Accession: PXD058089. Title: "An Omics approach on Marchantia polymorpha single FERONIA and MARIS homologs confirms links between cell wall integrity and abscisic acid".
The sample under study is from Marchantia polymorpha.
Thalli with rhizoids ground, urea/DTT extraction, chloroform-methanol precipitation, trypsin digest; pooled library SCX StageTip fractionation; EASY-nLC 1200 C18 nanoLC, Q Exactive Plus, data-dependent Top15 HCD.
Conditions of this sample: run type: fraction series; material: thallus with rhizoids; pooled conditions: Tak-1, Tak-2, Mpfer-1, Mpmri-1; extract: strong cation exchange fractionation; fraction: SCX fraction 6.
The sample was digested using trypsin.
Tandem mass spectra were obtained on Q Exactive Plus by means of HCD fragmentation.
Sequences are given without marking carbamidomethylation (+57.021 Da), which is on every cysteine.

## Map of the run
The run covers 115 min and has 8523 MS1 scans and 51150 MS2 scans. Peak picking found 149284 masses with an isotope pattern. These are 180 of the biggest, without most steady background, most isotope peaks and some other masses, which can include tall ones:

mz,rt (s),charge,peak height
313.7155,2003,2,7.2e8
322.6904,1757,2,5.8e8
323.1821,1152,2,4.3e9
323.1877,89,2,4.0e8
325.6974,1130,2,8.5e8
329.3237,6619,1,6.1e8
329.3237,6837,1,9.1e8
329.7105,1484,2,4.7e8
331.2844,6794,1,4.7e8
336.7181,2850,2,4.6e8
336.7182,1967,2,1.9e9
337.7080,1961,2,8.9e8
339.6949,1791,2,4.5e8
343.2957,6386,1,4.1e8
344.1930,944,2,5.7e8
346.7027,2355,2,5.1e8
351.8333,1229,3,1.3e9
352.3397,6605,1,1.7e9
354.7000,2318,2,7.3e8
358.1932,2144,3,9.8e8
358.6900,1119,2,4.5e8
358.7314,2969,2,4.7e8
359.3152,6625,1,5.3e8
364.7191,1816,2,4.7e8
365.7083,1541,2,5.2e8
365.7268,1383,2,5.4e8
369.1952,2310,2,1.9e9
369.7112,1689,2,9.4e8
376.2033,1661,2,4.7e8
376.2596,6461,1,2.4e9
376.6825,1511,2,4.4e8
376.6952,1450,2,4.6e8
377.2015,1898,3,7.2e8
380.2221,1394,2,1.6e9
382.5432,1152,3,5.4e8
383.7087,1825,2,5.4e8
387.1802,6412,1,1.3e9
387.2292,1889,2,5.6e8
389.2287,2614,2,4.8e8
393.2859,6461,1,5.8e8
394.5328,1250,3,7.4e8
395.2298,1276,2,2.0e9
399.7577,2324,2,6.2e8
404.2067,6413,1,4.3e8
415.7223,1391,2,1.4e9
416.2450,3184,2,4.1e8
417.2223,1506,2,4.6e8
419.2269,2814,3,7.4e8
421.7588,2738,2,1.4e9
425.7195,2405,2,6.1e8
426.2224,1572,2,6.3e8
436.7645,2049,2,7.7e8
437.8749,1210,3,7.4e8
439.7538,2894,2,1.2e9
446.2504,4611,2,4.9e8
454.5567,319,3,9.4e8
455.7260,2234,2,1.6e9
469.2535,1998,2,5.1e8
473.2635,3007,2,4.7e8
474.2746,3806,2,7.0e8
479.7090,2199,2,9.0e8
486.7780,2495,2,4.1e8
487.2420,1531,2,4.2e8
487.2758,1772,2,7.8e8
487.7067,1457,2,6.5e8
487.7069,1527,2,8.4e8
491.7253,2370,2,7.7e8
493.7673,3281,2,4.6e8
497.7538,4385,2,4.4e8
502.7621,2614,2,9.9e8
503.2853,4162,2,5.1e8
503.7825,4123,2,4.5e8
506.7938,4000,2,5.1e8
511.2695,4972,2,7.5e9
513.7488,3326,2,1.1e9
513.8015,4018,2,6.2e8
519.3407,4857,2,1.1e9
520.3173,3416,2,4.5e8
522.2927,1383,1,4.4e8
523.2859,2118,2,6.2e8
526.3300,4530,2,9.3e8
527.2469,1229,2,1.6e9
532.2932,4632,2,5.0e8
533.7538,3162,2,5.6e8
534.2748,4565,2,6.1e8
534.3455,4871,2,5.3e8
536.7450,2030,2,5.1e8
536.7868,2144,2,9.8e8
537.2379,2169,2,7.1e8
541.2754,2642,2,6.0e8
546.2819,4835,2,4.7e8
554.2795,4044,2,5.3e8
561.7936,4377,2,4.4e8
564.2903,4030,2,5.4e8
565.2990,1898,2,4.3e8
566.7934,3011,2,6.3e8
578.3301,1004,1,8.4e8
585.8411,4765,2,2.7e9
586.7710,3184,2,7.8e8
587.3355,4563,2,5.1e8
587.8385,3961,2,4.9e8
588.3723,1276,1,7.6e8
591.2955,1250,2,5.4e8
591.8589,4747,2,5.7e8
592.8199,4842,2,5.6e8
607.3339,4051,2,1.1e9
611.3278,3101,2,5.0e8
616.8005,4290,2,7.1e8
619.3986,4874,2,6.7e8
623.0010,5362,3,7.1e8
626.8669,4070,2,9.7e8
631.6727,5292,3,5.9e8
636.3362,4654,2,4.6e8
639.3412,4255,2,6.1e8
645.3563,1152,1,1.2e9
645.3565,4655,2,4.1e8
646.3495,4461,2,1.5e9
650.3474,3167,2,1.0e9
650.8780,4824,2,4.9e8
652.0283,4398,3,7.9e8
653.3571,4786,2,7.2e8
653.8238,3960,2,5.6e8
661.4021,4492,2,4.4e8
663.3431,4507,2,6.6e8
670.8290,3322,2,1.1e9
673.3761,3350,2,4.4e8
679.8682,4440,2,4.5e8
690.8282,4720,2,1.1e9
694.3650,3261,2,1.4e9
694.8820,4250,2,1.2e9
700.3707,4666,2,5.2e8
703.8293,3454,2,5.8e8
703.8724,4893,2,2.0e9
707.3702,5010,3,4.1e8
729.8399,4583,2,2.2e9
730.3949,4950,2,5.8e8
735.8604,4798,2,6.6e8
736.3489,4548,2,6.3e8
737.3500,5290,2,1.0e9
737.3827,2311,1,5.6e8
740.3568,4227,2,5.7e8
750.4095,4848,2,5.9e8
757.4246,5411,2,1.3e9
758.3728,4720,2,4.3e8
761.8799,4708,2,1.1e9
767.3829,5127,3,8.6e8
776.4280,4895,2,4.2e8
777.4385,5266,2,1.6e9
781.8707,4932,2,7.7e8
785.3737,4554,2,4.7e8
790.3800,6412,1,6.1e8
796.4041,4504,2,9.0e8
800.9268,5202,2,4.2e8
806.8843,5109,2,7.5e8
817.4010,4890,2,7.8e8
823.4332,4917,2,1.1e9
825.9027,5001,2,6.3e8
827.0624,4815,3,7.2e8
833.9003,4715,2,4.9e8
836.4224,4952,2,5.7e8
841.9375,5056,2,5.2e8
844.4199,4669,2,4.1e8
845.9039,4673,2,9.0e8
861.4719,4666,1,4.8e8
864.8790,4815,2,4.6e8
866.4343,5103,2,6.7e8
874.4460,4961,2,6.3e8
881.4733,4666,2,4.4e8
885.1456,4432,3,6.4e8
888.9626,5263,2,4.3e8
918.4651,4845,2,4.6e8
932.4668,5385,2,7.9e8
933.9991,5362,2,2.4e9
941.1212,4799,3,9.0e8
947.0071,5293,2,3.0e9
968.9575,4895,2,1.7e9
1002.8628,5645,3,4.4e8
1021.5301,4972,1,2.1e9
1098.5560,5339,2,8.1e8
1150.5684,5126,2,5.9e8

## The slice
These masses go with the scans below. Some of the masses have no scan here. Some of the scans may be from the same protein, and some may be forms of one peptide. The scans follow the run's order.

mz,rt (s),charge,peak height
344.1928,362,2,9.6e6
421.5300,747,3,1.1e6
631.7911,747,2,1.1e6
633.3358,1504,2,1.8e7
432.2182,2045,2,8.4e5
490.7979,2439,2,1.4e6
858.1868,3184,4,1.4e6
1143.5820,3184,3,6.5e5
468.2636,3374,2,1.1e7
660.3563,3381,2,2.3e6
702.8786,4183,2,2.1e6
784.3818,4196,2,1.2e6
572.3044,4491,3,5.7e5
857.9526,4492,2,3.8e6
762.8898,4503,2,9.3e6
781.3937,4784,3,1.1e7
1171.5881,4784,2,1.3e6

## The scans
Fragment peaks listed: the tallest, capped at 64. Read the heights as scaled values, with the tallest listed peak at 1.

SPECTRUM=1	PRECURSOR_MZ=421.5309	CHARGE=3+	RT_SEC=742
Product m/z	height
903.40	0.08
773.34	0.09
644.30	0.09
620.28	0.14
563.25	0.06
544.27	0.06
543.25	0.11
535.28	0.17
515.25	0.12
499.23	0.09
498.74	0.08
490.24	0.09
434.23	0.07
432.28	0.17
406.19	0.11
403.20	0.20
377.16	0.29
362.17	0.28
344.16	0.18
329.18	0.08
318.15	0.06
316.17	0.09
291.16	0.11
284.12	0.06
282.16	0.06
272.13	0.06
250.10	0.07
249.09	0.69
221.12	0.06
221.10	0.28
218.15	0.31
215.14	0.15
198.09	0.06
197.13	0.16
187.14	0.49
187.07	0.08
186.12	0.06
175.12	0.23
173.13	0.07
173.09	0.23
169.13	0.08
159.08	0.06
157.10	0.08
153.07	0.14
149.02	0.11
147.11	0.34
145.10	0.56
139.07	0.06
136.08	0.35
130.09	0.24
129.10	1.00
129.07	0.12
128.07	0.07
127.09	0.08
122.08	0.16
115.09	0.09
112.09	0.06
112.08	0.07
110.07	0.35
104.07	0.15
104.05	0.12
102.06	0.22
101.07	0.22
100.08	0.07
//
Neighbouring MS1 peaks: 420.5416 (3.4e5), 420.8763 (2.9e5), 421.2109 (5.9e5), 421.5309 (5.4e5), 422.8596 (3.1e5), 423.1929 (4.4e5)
Peak assignments: y1+ 147.11; y3+ 291.16; y4+ 406.19; y5+ 543.25; y5++ 272.13; y6+ 644.30; y7+ 773.34; b3+ 377.16; b4+ 490.24; y1-H2O+ 129.10; y1-NH3+ 130.09; y2-H2O+ 186.12; y9-H2O++ 498.74; y9-NH3++ 499.23; a2+ 221.10; immonium Q 101.07; immonium E 102.06; immonium H 110.07
Best candidate: (pyro)-QHQIETHDSGK, very high, 99%

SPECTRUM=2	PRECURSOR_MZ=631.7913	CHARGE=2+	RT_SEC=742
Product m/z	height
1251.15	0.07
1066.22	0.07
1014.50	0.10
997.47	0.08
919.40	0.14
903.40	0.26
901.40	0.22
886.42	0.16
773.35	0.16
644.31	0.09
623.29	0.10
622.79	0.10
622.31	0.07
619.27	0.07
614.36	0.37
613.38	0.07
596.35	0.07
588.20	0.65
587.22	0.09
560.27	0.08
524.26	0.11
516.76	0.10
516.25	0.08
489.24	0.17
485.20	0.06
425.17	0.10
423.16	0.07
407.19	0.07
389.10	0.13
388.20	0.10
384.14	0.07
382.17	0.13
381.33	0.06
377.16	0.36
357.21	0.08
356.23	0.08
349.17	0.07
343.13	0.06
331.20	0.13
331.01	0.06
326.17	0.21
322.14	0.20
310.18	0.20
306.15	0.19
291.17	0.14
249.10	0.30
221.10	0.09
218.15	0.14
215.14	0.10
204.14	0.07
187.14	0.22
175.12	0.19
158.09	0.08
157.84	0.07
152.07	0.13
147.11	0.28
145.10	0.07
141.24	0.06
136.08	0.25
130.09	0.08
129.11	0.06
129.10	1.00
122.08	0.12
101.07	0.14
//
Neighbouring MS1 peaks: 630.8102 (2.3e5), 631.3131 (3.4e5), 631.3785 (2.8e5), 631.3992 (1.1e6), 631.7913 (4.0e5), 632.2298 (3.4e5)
The same neutral mass as scan 1, in a different charge state and at about the same time. Recurring here: that scan's b3+, y1+, y3+, y6+ and y7+.
Peak assignments: y1+ 147.11; y2+ 204.14; y3+ 291.17; y6+ 644.31; y7+ 773.35; y8+ 886.42; y9+ 1014.50; b2+ 249.10; b3+ 377.16; y1-H2O+ 129.10; y1-NH3+ 130.09; y9-NH3+ 997.47; a2+ 221.10; a3+ 349.17; parent-H2O++ 622.79; parent-NH3++ 623.29; immonium Q 101.07
Best candidate: (pyro)-QHQIETHDSGK, very high, 99%

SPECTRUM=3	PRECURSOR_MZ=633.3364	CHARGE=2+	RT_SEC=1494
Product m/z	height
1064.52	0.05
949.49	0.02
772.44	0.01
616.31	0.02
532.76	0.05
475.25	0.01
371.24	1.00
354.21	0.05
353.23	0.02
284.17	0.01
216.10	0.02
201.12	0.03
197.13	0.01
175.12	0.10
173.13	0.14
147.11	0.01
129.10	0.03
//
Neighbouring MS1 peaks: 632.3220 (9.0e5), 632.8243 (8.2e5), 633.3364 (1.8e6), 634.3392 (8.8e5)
Peak assignments: no ion series assigned
Best candidate: no reliable match

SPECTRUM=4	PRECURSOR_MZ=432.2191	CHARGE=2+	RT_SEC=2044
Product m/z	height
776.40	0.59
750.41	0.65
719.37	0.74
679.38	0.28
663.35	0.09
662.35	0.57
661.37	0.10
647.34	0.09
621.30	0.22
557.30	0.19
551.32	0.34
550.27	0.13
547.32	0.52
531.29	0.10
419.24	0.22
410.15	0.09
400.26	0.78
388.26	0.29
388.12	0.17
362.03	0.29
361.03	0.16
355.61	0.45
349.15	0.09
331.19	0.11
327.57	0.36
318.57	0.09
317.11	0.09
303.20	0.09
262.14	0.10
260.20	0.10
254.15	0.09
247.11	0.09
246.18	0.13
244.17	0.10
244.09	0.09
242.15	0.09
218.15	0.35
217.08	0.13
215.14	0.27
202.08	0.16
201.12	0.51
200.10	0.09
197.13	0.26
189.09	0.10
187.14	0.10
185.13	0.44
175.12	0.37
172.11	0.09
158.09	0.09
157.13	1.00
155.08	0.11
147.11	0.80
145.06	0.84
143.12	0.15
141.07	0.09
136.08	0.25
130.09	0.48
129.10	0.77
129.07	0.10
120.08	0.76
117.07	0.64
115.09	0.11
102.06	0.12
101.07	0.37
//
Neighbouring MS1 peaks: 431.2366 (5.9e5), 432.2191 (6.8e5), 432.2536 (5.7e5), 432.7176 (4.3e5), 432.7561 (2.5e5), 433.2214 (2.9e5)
Peak assignments: y1+ 147.11; y2+ 246.18; y3+ 303.20; y4+ 400.26; y5+ 547.32; y6+ 662.35; y7+ 719.37; y8+ 776.40; b2+ 145.06; b3+ 202.08; b4+ 317.11; y1-H2O+ 129.10; y1-NH3+ 130.09; a2+ 117.07; int. PGV 254.15; immonium F 120.08
Best candidate: SGGDFPGVK, high, 90%

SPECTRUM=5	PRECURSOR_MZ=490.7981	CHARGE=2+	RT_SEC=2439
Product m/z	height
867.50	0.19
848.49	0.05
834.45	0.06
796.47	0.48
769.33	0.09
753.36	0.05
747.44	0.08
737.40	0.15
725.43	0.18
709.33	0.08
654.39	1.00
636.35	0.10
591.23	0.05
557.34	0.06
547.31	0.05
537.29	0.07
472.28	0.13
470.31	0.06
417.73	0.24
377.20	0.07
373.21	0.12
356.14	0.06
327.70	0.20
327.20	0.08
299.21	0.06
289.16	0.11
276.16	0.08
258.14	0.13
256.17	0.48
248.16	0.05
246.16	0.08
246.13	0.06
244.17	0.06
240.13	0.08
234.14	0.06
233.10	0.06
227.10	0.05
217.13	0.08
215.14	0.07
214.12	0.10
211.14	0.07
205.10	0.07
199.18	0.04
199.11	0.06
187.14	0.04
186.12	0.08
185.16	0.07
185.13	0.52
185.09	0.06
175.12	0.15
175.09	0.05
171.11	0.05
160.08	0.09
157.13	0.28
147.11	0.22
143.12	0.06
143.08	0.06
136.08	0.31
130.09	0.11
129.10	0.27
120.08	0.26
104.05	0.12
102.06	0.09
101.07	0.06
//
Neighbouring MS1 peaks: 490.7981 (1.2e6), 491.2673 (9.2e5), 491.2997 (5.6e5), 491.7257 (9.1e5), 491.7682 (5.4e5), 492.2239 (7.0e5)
Peak assignments: y1+ 175.12; y4+ 470.31; y5+ 557.34; y6+ 654.39; y6++ 327.70; y7+ 725.43; y8+ 796.47; y9+ 867.50; b2+ 185.13; b3+ 256.17; b4+ 327.20; a2+ 157.13; a4+ 299.21; int. AA 143.08; int. PS 185.09; int. AAA 214.12; int. AAP 240.13
Best candidate: IAAAPSPVVR, very high, 99%

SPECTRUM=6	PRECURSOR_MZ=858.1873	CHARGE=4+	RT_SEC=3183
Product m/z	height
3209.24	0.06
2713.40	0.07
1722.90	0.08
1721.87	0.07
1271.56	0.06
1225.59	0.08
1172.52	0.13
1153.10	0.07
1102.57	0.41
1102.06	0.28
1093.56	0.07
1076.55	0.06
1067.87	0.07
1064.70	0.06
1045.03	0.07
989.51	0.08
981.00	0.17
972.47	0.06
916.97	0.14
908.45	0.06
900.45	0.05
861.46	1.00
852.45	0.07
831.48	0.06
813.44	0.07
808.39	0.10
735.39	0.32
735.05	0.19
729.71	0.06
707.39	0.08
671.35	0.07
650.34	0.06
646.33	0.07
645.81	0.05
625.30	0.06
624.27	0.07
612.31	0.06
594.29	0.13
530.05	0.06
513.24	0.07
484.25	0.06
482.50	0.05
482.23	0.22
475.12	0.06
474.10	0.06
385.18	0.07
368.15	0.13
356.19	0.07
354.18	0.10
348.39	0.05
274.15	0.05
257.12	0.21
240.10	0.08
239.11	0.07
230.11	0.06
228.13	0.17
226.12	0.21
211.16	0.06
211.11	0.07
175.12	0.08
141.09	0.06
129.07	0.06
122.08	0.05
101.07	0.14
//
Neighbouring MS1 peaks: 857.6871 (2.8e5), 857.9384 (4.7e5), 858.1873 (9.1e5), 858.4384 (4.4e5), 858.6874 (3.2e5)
Peak assignments: y1+ 175.12; y4+ 594.29; y5+ 707.39; y10++ 671.35; y14+ 1721.87; y14++ 861.46; y16++ 989.51; y18++ 1102.06; y18+++ 735.05; b2+ 228.13; b3+ 356.19; b4+ 484.25; b5+ 612.31; b10+ 1225.59; y14-H2O++ 852.45; y15-NH3++ 916.97; y16-NH3++ 981.00; y17-NH3++ 1045.03; y18-NH3++ 1093.56; b2-NH3+ 211.11; int. PQ 226.12; int. QT 230.11; int. QQ 257.12; int. PQQ 354.18; int. QQQ 385.18; int. PQQQ 482.23; int. QQQQ 513.24; int. PPSVHQ 646.33; immonium Q 101.07; y18+++ iso1 735.39
Best candidate: VQQQQQQQQTPQQQPPSVHQQQLIYQQR selected as M+2, high, 85%

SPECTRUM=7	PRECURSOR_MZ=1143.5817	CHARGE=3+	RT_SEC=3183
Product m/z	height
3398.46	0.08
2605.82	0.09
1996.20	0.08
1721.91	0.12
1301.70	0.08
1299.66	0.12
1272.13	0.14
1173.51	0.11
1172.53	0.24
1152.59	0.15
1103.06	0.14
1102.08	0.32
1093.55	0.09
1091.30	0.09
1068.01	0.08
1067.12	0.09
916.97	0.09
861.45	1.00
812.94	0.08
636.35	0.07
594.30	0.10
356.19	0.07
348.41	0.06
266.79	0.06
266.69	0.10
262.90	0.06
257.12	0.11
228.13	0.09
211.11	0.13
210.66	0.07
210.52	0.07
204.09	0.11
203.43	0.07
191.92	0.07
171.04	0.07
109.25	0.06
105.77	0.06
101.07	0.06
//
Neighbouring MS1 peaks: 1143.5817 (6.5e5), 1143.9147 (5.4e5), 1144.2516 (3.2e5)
Peak assignments: y4+ 594.30; y14+ 1721.91; y14++ 861.45; y18++ 1102.08; y19++ 1152.59; b2+ 228.13; b3+ 356.19; y15-NH3++ 916.97; y18-NH3++ 1093.55; y21-NH3++ 1272.13; b2-NH3+ 211.11; int. QQ 257.12; immonium Q 101.07
Best candidate: VQQQQQQQQTPQQQPPSVHQQQLIYQQR selected as M+1, high, 90%

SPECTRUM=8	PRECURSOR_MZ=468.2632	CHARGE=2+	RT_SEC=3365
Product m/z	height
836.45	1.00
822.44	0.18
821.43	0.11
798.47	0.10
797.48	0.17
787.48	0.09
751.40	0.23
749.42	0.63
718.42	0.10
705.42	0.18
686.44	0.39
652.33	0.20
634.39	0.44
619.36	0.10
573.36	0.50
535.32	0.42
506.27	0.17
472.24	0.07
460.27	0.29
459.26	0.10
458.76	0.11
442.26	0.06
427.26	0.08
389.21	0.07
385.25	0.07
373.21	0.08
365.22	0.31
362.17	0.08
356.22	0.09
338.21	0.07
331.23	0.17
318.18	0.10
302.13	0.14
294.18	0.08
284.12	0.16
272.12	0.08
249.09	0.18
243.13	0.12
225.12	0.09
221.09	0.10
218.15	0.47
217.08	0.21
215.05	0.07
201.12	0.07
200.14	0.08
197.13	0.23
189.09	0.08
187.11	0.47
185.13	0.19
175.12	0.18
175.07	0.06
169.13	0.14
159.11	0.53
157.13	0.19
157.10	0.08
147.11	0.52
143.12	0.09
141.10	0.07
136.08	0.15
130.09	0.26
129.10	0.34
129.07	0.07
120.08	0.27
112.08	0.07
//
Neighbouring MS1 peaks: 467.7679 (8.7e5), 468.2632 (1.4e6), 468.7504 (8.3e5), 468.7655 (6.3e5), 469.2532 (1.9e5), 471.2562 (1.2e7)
Peak assignments: y1+ 147.11; y2+ 218.15; y3+ 365.22; y5+ 535.32; y6+ 634.39; y7+ 749.42; y8+ 836.45; b2+ 187.11; b3+ 302.13; y1-H2O+ 129.10; y1-NH3+ 130.09; y2-H2O+ 200.14; y2-NH3+ 201.12; b3-H2O+ 284.12; a2+ 159.11; parent-H2O++ 459.26; int. VG 157.10; int. DVG 272.12; int. GLF 318.18; immonium F 120.08
Best candidate: VSDVGLFAK, very high, 99%

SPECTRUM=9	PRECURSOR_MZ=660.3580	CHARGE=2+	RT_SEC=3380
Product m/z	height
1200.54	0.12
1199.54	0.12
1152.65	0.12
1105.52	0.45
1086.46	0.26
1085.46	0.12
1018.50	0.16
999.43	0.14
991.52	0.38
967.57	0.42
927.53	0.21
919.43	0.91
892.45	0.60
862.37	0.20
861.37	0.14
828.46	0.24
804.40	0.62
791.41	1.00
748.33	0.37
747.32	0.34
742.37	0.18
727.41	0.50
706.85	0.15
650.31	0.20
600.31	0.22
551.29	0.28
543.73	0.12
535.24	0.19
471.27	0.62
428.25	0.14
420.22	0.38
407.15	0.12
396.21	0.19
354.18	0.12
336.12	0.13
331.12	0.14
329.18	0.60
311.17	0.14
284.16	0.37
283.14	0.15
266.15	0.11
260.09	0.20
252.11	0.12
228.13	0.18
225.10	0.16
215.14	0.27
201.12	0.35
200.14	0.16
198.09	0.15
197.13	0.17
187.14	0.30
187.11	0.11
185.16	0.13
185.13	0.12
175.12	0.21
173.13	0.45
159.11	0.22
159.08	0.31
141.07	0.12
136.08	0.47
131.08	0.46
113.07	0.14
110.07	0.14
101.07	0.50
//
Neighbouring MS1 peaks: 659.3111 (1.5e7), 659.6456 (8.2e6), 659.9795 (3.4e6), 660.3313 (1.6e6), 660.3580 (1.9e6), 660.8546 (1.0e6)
Peak assignments: y1+ 175.12; y7+ 791.41; y7++ 396.21; y8+ 892.45; y9+ 991.52; b2+ 201.12; b3+ 329.18; b4+ 428.25; y7-CH4SO+ 727.41; y8-CH4SO+ 828.46; y9-CH4SO+ 927.53; y10-H2O++ 551.29; b3-H2O+ 311.17; a2+ 173.13; immonium Q 101.07
Best candidate: SLQVTPTAM(ox)LSR, high, 90%
Likely also present: LTSVDGFEPAQR, 2+, precursor 660.33. Ions: b2+ 215.14; y4+ 471.27; y5+ 600.31; y7+ 804.40; y8+ 919.43; y9+ 1018.50; y10+ 1105.52

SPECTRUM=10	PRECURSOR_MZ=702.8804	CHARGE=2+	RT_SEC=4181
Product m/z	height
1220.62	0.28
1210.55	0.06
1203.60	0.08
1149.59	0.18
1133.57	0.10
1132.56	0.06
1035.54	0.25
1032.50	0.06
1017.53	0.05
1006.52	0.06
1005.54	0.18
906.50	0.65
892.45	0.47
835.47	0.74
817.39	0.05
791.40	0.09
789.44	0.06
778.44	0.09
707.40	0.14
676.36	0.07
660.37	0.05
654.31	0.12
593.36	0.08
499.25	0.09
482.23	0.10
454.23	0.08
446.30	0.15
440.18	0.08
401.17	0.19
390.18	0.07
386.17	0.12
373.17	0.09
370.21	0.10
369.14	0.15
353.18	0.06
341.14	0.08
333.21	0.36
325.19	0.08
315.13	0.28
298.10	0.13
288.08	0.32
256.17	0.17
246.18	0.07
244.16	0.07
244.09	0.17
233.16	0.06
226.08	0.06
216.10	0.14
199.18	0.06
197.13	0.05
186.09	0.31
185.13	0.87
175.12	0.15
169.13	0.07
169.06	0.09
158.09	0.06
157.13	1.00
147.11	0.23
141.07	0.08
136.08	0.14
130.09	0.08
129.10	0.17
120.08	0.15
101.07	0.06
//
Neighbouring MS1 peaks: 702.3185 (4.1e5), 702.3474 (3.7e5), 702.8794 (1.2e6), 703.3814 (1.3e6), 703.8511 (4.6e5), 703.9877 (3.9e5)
Peak assignments: y1+ 147.11; y2+ 246.18; y3+ 333.21; y4+ 446.30; y5+ 593.36; y6+ 707.40; y7+ 778.44; y8+ 835.47; y9+ 906.50; y10+ 1035.54; y11+ 1149.59; y12+ 1220.62; b2+ 185.13; b3+ 256.17; b4+ 370.21; b5+ 499.25; y1-H2O+ 129.10; y1-NH3+ 130.09; y10-H2O+ 1017.53; y11-NH3+ 1132.56; y12-NH3+ 1203.60; b4-NH3+ 353.18; b5-NH3+ 482.23; a2+ 157.13; int. AN-CO 158.09; int. AN 186.09; int. NE-CO 216.10; int. NE-H2O 226.08; int. NE 244.09; int. ANE 315.13; int. ANEA 386.17; int. GANF 390.18; immonium F 120.08
Best candidate: AIANEAGANFISVK, very high, 99%
Likely also present: DGDLITMDIEKR, 2+, precursor 703.35. Ions: y1+ 175.12; b3+ 288.08; b4+ 401.17; y5+ 660.37; y6+ 791.40; y7+ 892.45; y8+ 1005.54

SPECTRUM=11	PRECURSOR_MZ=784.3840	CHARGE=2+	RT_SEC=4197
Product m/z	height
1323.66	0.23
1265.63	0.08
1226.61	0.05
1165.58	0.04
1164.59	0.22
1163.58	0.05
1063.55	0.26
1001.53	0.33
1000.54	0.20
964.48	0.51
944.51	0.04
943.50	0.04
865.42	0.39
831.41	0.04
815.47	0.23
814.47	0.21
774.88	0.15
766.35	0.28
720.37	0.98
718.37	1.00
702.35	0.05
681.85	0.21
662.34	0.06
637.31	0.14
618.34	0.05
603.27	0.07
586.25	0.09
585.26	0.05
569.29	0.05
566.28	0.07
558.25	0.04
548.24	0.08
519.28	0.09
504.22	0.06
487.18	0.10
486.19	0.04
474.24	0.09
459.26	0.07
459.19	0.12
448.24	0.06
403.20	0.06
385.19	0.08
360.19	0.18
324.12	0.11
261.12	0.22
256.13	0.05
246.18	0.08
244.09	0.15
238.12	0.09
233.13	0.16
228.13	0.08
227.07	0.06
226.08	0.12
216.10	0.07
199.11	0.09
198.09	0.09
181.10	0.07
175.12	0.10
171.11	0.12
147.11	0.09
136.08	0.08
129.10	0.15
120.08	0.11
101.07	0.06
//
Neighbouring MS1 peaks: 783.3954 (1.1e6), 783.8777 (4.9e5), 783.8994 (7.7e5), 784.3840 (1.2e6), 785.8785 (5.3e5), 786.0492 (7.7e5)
Peak assignments: y1+ 175.12; y3+ 403.20; y4+ 474.24; y5+ 637.31; y6+ 766.35; y7+ 865.42; y8+ 964.48; y9+ 1063.55; y10+ 1226.61; y11+ 1323.66; y11++ 662.34; b2+ 244.09; b4+ 504.22; b5+ 603.27; b6+ 702.35; b2-H2O+ 226.08; b2-NH3+ 227.07; b3-NH3+ 324.12; b4-H2O+ 486.19; b4-NH3+ 487.18; b5-H2O+ 585.26; b5-NH3+ 586.25; a1+ 101.07; a2+ 216.10; parent-H2O++ 774.88; int. PYV 360.19; int. PYVV 459.26; immonium Y 136.08
Best candidate: QDPYVVVEYANNR selected as M+1, very high, 99%

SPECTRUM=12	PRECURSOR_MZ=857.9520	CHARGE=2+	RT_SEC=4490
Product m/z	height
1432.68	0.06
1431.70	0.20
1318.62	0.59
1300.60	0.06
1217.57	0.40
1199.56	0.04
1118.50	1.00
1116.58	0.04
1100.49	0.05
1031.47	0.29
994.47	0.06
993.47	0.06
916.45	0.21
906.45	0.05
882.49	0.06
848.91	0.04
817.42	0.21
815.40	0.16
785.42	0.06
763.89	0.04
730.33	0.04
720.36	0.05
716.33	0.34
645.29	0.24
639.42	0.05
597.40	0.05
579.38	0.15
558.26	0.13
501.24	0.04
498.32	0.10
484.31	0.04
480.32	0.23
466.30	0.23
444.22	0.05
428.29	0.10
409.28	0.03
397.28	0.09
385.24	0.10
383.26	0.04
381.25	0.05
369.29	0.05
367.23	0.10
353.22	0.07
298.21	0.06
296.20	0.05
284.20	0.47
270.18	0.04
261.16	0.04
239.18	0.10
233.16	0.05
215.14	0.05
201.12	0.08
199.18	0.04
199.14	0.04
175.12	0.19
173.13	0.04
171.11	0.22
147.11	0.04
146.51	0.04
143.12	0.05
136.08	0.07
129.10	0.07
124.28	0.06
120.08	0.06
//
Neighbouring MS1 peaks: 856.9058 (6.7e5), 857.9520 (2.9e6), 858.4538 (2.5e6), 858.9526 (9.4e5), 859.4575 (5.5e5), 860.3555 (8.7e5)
Peak assignments: y1+ 175.12; y4+ 444.22; y5+ 501.24; y6+ 558.26; y7+ 645.29; y8+ 716.33; y9+ 815.40; y10+ 916.45; y11+ 1031.47; y12+ 1118.50; y13+ 1217.57; y14+ 1318.62; y15+ 1431.70; b2+ 171.11; b3+ 284.20; b4+ 397.28; b5+ 498.32; b6+ 597.40; y12-H2O+ 1100.49; y13-H2O+ 1199.56; y16-H2O++ 763.89; b5-H2O+ 480.32; b6-H2O+ 579.38; b9-H2O+ 882.49; a2+ 143.12; a4+ 369.29; int. TV-CO 173.13; int. TV 201.12; int. LT 215.14; int. AIL 298.21
Best candidate: VAILTVSDTVASGGGPDR, very high, 99%

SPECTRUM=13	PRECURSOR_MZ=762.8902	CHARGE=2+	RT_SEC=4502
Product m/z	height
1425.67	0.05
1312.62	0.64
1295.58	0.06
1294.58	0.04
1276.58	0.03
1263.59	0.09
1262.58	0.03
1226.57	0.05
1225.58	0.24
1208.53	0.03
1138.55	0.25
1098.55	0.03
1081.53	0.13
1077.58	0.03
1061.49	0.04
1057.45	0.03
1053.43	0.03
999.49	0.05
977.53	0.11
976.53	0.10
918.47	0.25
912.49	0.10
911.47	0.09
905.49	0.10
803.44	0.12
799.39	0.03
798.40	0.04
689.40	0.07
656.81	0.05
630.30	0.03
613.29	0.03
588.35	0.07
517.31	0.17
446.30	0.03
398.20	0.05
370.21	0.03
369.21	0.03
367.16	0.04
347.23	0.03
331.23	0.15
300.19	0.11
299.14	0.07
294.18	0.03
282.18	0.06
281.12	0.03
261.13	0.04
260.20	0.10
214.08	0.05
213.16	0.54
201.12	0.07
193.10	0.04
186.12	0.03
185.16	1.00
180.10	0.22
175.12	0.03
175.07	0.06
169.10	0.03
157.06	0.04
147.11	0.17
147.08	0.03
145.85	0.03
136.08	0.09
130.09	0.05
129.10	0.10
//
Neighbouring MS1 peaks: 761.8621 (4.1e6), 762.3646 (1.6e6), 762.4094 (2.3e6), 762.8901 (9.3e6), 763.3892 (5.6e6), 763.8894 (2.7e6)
Peak assignments: y1+ 147.11; y2+ 260.20; y3+ 331.23; y4+ 517.31; y5+ 588.35; y6+ 689.40; y7+ 803.44; y8+ 918.47; y9+ 1081.53; y10+ 1138.55; y11+ 1225.58; y11++ 613.29; y12+ 1312.62; y12++ 656.81; b2+ 213.16; b3+ 300.19; y1-H2O+ 129.10; y1-NH3+ 130.09; y12-NH3+ 1295.58; b3-H2O+ 282.18; b4-H2O+ 369.21; a2+ 185.16; int. SS-CO 147.08; int. SS-H2O 157.06; int. SS 175.07; int. LS 201.12; immonium Y 136.08
Best candidate: VLSSGYDNTAWALK, very high, 99%

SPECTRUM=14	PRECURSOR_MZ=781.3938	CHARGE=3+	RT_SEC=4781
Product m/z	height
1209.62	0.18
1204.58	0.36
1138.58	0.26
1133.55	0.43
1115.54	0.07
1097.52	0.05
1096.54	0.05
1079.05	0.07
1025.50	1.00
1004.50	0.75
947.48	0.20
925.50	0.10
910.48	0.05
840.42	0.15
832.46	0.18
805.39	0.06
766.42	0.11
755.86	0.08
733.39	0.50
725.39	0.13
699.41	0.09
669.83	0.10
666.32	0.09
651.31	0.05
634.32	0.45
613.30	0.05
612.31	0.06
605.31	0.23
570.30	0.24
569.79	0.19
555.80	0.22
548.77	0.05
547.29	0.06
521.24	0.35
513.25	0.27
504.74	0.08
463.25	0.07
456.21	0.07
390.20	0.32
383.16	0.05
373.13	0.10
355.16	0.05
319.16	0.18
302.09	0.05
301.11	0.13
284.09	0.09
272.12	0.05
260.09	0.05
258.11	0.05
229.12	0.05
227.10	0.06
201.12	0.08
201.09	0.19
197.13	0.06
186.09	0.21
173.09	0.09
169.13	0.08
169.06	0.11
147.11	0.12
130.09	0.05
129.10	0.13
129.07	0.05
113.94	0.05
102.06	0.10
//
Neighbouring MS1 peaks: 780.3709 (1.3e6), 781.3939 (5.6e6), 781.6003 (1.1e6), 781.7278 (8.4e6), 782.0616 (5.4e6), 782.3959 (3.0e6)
Peak assignments: y1+ 147.11; y3+ 319.16; y4+ 390.20; y5+ 521.24; y6+ 634.32; y7+ 733.39; y8+ 832.46; y9+ 947.48; y10+ 1004.50; y11+ 1133.55; y12+ 1204.58; y21++ 1079.05; b2+ 186.09; b3+ 301.11; b5+ 570.30; b7+ 766.42; b9+ 910.48; b10+ 1025.50; b10++ 513.25; b11+ 1138.58; b11++ 569.79; b12+ 1209.62; b12++ 605.31; b13++ 669.83; b15++ 755.86; b16++ 805.39; y1-H2O+ 129.10; y1-NH3+ 130.09; y11-H2O+ 1115.54; b2-NH3+ 169.06; b3-NH3+ 284.09; b10-NH3++ 504.74; int. AG 129.07; int. PV-CO 169.13; int. AE-CO 173.09; int. PV 197.13; int. AE 201.09; int. DI-CO 201.12; int. DI 229.12; int. AEG 258.11; int. GSD 260.09; int. GDV 272.12; int. AEGD 373.13; int. PVGSD 456.21; immonium E 102.06
Best candidate: GQDIRPVGSDIAEGDVVLMAGDK, very high, 99%

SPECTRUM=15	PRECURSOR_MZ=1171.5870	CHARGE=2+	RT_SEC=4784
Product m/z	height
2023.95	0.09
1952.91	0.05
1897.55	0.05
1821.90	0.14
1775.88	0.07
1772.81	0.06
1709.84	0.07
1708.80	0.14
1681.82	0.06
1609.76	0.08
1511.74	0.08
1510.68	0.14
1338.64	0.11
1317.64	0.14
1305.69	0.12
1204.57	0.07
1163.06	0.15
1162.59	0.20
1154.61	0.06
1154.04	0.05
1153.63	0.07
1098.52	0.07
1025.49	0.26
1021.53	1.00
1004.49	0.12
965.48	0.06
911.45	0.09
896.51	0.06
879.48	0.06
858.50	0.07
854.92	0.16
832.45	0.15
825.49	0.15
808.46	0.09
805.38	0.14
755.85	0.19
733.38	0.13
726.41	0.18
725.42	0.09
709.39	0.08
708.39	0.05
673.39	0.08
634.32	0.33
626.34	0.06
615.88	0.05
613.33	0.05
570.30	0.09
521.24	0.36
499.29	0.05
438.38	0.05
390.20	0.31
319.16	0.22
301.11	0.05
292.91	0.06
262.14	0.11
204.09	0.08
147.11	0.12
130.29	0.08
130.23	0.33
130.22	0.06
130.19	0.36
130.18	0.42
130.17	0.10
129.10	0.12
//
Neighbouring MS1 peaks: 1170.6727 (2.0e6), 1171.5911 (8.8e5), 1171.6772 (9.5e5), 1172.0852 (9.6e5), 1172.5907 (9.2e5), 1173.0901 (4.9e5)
The same neutral mass as scan 14, at another charge and at about the same time. Shared peaks include that scan's y3+, y4+, y5+, y6+, y7+, y8+, y10+ and y12+.
Peak assignments: y1+ 147.11; y2+ 262.14; y3+ 319.16; y4+ 390.20; y5+ 521.24; y6+ 634.32; y7+ 733.38; y8+ 832.45; y10+ 1004.49; y12+ 1204.57; y13+ 1317.64; y20++ 1021.53; b3+ 301.11; b5+ 570.30; b10+ 1025.49; b13+ 1338.64; b15+ 1510.68; b15++ 755.85; b16+ 1609.76; b16++ 805.38; b17++ 854.92; b18+ 1821.90; b18++ 911.45; b22++ 1098.52; y1-H2O+ 129.10; parent-H2O++ 1162.59; parent-NH3++ 1163.06
Best candidate: GQDIRPVGSDIAEGDVVLMAGDK, very high, 99%

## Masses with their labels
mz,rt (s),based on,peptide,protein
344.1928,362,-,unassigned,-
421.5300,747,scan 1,(pyro)-QHQIETHDSGK,Molybdopterin biosynthesis protein CNX1 (A0A176WB58)
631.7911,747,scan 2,(pyro)-QHQIETHDSGK,Molybdopterin biosynthesis protein CNX1 (A0A176WB58)
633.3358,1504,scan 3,unassigned,-
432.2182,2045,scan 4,SGGDFPGVK,Molybdopterin biosynthesis protein CNX1 (A0A176WB58)
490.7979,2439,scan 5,IAAAPSPVVR,AAA+ ATPase domain-containing protein (A0A176W931)
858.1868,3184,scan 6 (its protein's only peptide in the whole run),VQQQQQQQQTPQQQPPSVHQQQLIYQQR selected as M+2,Mediator complex subunit 15 KIX domain-containing protein (A0A176WHP2) (rests on one peptide)
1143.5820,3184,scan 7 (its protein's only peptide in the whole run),VQQQQQQQQTPQQQPPSVHQQQLIYQQR selected as M+1,Mediator complex subunit 15 KIX domain-containing protein (A0A176WHP2) (rests on one peptide)
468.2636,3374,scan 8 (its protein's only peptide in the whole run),VSDVGLFAK,SET domain-containing protein (A0A176WHQ7) (rests on one peptide)
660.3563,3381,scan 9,SLQVTPTAM(ox)LSR,Molybdopterin biosynthesis protein CNX1 (A0A176WB58)
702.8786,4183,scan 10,AIANEAGANFISVK,AAA+ ATPase domain-containing protein (A0A176W931)
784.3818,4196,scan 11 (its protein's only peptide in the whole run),QDPYVVVEYANNR selected as M+1,C2 domain-containing protein (A0A176VHY6) (rests on one peptide)
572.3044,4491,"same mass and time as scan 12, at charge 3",VAILTVSDTVASGGGPDR,Molybdopterin biosynthesis protein CNX1 (A0A176WB58)
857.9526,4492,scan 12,VAILTVSDTVASGGGPDR,Molybdopterin biosynthesis protein CNX1 (A0A176WB58)
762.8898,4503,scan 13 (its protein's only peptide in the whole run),VLSSGYDNTAWALK,C2 domain-containing protein (A0A176VHY6) (rests on one peptide)
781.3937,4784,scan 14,GQDIRPVGSDIAEGDVVLMAGDK,Molybdopterin biosynthesis protein CNX1 (A0A176WB58)
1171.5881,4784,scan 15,GQDIRPVGSDIAEGDVVLMAGDK,Molybdopterin biosynthesis protein CNX1 (A0A176WB58)

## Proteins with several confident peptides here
- Scans 1, 2, 4, 9, 12, 14 and 15: 5 peptides of Molybdopterin biosynthesis protein CNX1 (AXG93_4295s1190, A0A176WB58). These scans cover residues 119-141, 444-454, 458-484 and 571-582 of its 672 residues.
- Scans 5 and 10: 2 peptides of AAA+ ATPase domain-containing protein (AXG93_312s1050, A0A176W931). These scans cover residues 607-616 and 778-791 of its 1040 residues.
- Scans 11 and 13: 2 peptides of C2 domain-containing protein (AXG93_17s1130, A0A176VHY6). These scans cover residues 32-44 and 100-113 of its 341 residues.